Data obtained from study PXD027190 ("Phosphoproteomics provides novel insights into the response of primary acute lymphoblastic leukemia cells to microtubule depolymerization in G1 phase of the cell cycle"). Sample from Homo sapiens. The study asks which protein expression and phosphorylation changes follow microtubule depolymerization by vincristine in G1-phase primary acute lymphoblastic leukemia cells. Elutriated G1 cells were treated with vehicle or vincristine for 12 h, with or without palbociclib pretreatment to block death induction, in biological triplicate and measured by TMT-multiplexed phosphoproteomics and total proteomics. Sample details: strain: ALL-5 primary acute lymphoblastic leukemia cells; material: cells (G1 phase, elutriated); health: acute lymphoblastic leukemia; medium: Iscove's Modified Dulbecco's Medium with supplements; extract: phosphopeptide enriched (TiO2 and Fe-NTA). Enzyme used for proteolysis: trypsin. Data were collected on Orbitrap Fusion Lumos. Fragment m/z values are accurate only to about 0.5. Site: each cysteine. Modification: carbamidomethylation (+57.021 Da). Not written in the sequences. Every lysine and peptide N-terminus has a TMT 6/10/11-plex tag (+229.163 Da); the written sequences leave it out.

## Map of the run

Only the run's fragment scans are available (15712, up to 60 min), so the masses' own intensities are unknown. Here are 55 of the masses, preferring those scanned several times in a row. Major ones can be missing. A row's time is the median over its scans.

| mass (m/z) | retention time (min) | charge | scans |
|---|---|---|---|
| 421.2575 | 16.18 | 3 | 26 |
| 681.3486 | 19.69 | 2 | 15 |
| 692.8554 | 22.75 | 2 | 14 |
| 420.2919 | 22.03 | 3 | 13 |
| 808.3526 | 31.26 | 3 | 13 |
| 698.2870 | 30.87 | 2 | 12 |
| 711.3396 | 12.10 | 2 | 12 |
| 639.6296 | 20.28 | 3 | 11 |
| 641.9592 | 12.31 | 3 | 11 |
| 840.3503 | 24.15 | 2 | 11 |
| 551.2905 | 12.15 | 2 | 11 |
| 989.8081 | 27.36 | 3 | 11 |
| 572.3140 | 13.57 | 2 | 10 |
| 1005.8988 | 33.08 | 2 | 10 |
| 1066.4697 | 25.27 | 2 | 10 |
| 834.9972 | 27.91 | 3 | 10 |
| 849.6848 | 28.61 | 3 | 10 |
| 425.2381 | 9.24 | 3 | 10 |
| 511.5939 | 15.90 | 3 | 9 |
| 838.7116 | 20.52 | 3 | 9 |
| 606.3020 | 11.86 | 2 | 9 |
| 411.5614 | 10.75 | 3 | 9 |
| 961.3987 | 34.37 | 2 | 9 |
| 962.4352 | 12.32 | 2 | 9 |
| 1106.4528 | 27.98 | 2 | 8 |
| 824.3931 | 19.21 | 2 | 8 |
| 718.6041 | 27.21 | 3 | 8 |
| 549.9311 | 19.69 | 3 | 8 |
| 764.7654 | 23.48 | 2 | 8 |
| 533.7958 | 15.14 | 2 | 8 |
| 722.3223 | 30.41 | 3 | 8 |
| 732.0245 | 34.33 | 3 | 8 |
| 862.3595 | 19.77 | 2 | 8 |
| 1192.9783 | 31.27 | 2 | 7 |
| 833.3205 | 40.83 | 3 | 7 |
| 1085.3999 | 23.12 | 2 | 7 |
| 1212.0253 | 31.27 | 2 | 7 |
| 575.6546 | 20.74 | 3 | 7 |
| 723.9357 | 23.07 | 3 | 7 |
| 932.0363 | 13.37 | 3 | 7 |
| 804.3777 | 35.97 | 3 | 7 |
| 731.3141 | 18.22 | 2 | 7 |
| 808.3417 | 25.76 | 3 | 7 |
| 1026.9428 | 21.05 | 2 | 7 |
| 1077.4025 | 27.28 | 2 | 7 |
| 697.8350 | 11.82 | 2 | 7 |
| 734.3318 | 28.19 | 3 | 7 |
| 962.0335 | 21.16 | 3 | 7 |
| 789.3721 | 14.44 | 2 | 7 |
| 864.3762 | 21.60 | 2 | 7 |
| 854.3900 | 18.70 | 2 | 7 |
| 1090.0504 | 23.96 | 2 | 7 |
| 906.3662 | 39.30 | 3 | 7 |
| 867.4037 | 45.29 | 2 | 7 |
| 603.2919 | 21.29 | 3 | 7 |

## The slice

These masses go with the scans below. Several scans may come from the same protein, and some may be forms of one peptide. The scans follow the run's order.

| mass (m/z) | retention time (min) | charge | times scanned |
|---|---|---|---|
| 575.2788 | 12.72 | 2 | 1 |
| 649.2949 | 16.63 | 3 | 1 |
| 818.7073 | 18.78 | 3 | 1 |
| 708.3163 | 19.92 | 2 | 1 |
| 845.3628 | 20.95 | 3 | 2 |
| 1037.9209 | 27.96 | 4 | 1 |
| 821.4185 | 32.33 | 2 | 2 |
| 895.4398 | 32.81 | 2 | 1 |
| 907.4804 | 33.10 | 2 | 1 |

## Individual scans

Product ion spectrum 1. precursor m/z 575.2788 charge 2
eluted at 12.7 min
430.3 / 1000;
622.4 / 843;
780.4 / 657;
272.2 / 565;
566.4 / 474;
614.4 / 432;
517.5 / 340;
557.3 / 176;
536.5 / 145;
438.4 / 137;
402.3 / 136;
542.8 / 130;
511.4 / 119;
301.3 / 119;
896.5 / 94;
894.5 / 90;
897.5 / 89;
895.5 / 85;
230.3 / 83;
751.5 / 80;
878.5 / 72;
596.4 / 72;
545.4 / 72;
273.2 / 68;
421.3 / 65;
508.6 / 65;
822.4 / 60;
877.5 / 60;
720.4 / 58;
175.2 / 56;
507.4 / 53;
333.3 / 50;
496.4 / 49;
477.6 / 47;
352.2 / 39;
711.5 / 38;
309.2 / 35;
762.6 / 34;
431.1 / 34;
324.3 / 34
Candidates:
1. AEPSPS(ph)PR	99%
Interpreted peaks:
- b2, 430.3
- y6-H3PO4, 622.4
- b6-H3PO4, 780.4
- y2, 272.2
- p-H2O++, 566.4
- b4, 614.4
- y4-H3PO4, 438.4
- a2, 402.3
- b1, 301.3
- y7-H3PO4, 751.5
- b6, 878.5
- b4-H2O, 596.4
- y3-H2O, 421.3
- b7-H3PO4, 877.5
- y6, 720.4
- y1, 175.2
- b5, 711.5

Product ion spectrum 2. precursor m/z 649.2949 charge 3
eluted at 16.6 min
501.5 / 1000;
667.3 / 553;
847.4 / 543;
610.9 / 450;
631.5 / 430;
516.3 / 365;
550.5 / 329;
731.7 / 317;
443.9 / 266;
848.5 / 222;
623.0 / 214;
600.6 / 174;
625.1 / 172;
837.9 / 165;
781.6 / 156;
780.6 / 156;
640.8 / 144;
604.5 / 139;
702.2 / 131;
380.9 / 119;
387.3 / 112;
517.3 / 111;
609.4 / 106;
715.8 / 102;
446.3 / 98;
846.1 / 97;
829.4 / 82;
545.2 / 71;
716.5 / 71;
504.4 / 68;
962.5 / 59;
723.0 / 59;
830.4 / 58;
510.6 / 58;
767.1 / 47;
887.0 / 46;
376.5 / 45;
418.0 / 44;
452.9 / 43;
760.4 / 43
Candidates:
1. SES(ph)ARGSDSEDEVLR	50%
2. SESARGS(ph)DSEDEVLR	45%
Same sequence; the site is what is uncertain.
Interpreted peaks, taking the likeliest candidate:
- b8-H3PO4++, 501.5
- y12++, 667.3
- y7, 847.4
- y5 or y11++, 631.5
- y4, 516.3
- b8++, 550.5
- b12-H3PO4++, 731.7
- b7-H3PO4++, 443.9
- y7 13C, 848.5
- y11-H2O++, 623.0
- b14-H3PO4++, 837.9
- b12++ or b13-H3PO4++, 780.6
- y6++, 380.9
- y3, 387.3
- y4 13C, 517.3
- b10-H3PO4++, 609.4
- b11++, 715.8
- b2, 446.3
- y8, 962.5
- y6, 760.4

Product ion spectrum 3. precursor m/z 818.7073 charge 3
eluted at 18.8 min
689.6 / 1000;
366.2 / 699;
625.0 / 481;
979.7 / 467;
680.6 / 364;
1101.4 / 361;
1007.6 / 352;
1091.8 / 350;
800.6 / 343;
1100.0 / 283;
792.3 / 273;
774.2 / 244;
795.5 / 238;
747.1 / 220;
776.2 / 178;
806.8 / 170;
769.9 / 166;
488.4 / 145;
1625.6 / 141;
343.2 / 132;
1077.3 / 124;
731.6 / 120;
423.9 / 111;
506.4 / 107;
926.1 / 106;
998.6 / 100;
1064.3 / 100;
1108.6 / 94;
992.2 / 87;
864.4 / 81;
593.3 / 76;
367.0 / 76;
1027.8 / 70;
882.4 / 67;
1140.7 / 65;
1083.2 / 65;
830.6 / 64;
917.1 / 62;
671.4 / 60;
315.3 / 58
Candidates:
1. IYSSDS(ph)DEGSEEDKAQR	90%
2. IYSS(ph)DSDEGSEEDKAQR	5%
Same sequence; the site is what is uncertain.
Interpreted peaks, taking the likeliest candidate:
- y10++, 689.6
- y4++, 366.2
- y9++, 625.0
- b7-H3PO4, 979.7
- b4, 680.6
- y16-H3PO4++, 1007.6
- b16-H3PO4++, 1091.8
- b5, 795.5
- y11++, 747.1
- b2-H2O or y6++, 488.4
- b1, 343.2
- y4, 731.6
- y5++, 423.9
- b2, 506.4
- y15-H3PO4++, 926.1
- b8-H3PO4, 1108.6
- b14-H3PO4++, 992.2
- b6-H3PO4, 864.4
- b3, 593.3
- b15-H3PO4++, 1027.8
- y14-H3PO4++, 882.4
- b16++, 1140.7
- y12++, 830.6
- a1, 315.3

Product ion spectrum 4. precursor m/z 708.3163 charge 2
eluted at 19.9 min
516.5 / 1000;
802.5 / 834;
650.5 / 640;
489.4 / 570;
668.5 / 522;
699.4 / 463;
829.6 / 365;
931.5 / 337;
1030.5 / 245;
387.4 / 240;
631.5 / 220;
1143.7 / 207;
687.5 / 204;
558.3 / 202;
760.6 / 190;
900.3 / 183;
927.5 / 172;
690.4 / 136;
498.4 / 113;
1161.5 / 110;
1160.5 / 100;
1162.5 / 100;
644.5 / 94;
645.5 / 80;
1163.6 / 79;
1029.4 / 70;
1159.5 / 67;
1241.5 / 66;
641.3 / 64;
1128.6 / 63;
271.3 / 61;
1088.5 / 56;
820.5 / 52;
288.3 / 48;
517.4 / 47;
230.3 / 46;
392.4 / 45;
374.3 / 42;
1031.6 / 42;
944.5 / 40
Candidates:
1. GSDS(ph)EDEVLR	99%
Interpreted peaks:
- y4, 516.5
- b6-H3PO4, 802.5
- b3, 489.4
- p-H2O++, 699.4
- y7-H3PO4, 829.6
- b7-H3PO4, 931.5
- b8-H3PO4, 1030.5
- y3, 387.4
- y5, 631.5
- b9-H3PO4, 1143.7
- b5-H3PO4, 687.5
- b4-H3PO4, 558.3
- y6, 760.6
- b6, 900.3
- y7, 927.5
- y4-H2O, 498.4
- b7, 1029.4
- b9, 1241.5
- b8, 1128.6
- y2-NH3, 271.3
- y2, 288.3
- y4 13C, 517.4
- b2, 374.3
- y9-H3PO4, 1031.6
- y8-H3PO4, 944.5

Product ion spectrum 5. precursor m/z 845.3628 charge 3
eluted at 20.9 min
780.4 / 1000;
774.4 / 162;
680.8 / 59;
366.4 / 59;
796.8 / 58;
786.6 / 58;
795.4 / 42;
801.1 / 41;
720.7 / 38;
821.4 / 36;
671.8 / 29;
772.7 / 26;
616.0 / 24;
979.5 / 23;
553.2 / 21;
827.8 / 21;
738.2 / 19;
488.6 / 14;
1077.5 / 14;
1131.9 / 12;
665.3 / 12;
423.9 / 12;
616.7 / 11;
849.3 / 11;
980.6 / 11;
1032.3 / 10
Candidates:
1. IYSSDS(ph)DEGS(ph)EEDKAQR	90%
Interpreted peaks:
- b11++, 780.4
- y4++, 366.4
- b5, 795.4
- y12-H3PO4++, 821.4
- y9-H3PO4++, 616.0
- b7-H3PO4, 979.5
- b7, 1077.5
- b7-H3PO4 13C, 980.6

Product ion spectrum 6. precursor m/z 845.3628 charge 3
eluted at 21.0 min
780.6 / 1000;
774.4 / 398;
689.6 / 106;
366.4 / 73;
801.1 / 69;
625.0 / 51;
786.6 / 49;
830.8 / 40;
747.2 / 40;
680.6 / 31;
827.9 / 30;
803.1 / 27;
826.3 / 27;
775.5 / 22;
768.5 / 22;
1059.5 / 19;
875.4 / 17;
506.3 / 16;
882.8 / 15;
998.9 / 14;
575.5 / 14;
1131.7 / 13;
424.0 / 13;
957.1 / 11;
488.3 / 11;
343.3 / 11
Relative to scan 3, the neutral mass is about 79.97 Da heavier. Recurring here: that scan's b1, b2, y4++, y9++, y10++, y11++ and y12++. Moved by the same mass: scan 3's b5 to 875.4.
Candidates:
1. IYS(ph)SDS(ph)DEGSEEDKAQR	60%
2. IYSS(ph)DS(ph)DEGSEEDKAQR	15%
3. IYS(ph)S(ph)DSDEGSEEDKAQR	15%
4. IYS(ph)SDSDEGS(ph)EEDKAQR	5%
Same sequence; the site is what is uncertain.
Interpreted peaks, taking the likeliest candidate:
- b11++, 780.6
- y10++, 689.6
- y4++, 366.4
- y9++, 625.0
- y12++, 830.8
- y11++, 747.2
- b7-H3PO4, 1059.5
- b5, 875.4
- b2, 506.3
- b1, 343.3

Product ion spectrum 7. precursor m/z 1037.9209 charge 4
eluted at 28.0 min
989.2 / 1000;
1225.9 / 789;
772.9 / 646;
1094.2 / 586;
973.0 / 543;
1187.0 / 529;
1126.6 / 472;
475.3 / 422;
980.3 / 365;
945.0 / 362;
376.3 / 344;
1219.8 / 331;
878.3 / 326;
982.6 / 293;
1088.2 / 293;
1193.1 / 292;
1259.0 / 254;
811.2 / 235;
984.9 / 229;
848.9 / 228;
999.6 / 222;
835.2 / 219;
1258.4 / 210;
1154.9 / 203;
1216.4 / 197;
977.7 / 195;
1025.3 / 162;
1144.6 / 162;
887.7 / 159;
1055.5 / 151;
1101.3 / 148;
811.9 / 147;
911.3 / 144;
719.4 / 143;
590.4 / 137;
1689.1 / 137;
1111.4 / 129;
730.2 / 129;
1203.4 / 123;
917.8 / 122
Candidates:
1. VDEEDS(ph)DEES(ph)HHDEMSEQEEELEDDPTVVK	40%
2. VDEEDS(ph)DEESHHDEMS(ph)EQEEELEDDPTVVK	30%
3. VDEEDSDEES(ph)HHDEMS(ph)EQEEELEDDPTVVK	20%
Same sequence; the site is what is uncertain.
Interpreted peaks, taking the likeliest candidate:
- b28+++ or b29-H3PO4+++, 1225.9
- y5, 772.9
- b25-H3PO4+++, 1094.2
- b14-H3PO4++, 973.0
- b25+++, 1126.6
- y2, 475.3
- y14++, 945.0
- y1, 376.3
- b24+++, 1088.2
- y27+++ or b28-H3PO4+++, 1193.1
- y6, 887.7
- b25++ or b26-H3PO4++, 1689.1
- y28-H3PO4+++, 1203.4

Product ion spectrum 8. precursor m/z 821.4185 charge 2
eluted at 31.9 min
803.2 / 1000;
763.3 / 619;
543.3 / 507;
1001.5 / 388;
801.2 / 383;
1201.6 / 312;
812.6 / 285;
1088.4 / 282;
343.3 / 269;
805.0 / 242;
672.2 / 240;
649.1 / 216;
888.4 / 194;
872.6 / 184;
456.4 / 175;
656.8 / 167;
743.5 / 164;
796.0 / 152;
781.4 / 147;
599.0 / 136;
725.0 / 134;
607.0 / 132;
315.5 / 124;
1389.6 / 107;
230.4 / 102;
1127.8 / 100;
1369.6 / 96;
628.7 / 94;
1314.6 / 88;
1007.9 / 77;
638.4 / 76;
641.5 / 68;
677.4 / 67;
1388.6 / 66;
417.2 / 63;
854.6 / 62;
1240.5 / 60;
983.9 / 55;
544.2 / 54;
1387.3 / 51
Candidates:
1. ILSLSEEGS(ph)LER	99%
Interpreted peaks:
- y5-H3PO4 or b3, 543.3
- y9-H3PO4, 1001.5
- y11-H3PO4, 1201.6
- p-H2O++, 812.6
- y10-H3PO4, 1088.4
- b1, 343.3
- y6-H3PO4, 672.2
- y8-H3PO4, 888.4
- b6, 872.6
- b2, 456.4
- b5, 743.5
- b9-H3PO4, 1127.8
- b11-H3PO4, 1369.6
- b4-H2O, 638.4
- y3, 417.2
- b6-H2O, 854.6

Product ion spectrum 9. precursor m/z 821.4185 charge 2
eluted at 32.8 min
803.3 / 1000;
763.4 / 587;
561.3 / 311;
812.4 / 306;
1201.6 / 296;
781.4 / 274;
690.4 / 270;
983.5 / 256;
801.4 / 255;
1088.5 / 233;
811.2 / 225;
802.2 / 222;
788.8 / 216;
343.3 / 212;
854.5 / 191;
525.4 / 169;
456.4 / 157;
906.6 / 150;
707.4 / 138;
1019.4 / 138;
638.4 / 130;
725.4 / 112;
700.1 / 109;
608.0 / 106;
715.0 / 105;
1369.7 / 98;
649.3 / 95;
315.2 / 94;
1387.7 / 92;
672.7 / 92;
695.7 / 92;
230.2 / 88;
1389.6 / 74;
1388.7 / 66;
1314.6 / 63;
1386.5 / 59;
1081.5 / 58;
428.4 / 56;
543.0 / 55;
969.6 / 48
Candidates:
1. ILS(ph)LSEEGSLER	95%
Interpreted peaks:
- y5, 561.3
- p-H2O++, 812.4
- y11-H3PO4, 1201.6
- y6, 690.4
- b7-H3PO4, 983.5
- y7-H2O, 801.4
- y10-H3PO4, 1088.5
- b1, 343.3
- b6-H3PO4, 854.5
- b3-H3PO4, 525.4
- b2, 456.4
- y8, 906.6
- y9, 1019.4
- b4-H3PO4, 638.4
- b5-H3PO4, 725.4
- b11-H3PO4, 1369.7
- a1, 315.2
- b7, 1081.5
- a2, 428.4

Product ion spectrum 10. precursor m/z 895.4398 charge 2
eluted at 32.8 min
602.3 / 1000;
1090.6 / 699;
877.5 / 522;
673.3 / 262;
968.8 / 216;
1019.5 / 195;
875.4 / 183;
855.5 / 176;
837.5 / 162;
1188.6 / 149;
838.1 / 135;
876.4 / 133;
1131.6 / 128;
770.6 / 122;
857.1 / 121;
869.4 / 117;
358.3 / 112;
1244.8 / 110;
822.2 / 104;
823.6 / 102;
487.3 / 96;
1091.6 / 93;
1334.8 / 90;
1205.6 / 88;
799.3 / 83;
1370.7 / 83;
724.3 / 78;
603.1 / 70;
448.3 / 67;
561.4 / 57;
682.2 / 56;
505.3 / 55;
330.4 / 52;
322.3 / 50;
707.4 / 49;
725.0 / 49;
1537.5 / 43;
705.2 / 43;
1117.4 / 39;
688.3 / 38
Candidates:
1. QEDAPVVYLGS(ph)FR	99%
Interpreted peaks:
- b3, 602.3
- y10-H3PO4, 1090.6
- b4, 673.3
- y9-H3PO4, 1019.5
- y10, 1188.6
- b8, 1131.6
- b5, 770.6
- b6, 869.4
- b1, 358.3
- b9, 1244.8
- y6, 822.2
- b2, 487.3
- y10-H3PO4 13C, 1091.6
- y11-H3PO4, 1205.6
- b11-H3PO4, 1370.7
- y6-H3PO4, 724.3
- y4-H3PO4, 448.3
- y5-H3PO4, 561.4
- a1, 330.4
- y2, 322.3
- y9, 1117.4

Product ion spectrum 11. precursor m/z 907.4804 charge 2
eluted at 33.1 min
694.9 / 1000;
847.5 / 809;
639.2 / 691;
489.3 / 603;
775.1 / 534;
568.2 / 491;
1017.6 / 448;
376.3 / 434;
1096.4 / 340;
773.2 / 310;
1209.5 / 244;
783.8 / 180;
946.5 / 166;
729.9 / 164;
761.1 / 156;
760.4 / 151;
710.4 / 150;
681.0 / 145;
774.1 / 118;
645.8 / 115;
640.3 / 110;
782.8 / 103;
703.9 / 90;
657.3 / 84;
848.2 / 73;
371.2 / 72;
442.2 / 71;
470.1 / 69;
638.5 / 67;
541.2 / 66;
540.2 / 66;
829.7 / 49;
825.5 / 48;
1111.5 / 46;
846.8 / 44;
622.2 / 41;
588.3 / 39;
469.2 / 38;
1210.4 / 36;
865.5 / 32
Candidates:
1. SATT(ph)YIT(ph)VLVK	20%
2. SATTY(ph)IT(ph)VLVK	5%
3. VS(ph)GSQVEVNDIK with an M+1 precursor	5%
4. S(ph)ATTYIT(ph)VLVK	5%
Interpreted peaks, taking the likeliest candidate:
- b3, 489.3
- y1, 376.3
- b6, 946.5
- y3, 588.3

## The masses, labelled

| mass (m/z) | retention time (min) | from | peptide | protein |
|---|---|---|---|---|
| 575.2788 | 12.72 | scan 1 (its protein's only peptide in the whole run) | AEPSPS(ph)PR | DNMT1 (rests on one peptide) |
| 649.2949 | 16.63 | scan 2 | SES(ph)ARGSDSEDEVLR (site uncertain) | LEO1 |
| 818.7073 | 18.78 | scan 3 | IYSSDS(ph)DEGSEEDKAQR (site uncertain) | LEO1 |
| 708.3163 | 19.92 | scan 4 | GSDS(ph)EDEVLR | LEO1 |
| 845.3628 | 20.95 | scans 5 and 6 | IYSSDS(ph)DEGS(ph)EEDKAQR | LEO1 |
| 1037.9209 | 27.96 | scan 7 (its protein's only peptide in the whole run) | VDEEDS(ph)DEES(ph)HHDEMSEQEEELEDDPTVVK (site uncertain) | MTRES1 (rests on one peptide) |
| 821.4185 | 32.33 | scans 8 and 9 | ILSLSEEGS(ph)LER | RAPGEF2 |
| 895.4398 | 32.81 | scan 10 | QEDAPVVYLGS(ph)FR | PRAG1 |
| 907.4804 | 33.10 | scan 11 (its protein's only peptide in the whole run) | SATT(ph)YIT(ph)VLVK (only a guess) | CELSR1 (or a close relative), if the peptide is right (rests on one peptide) |

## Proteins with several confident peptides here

- Scans 2, 3, 4, 5 and 6: 3 peptides of RNA polymerase-associated protein LEO1 (LEO1, Q8WVC0). These scans cover residues 271-285 and 605-621 of its 666 residues.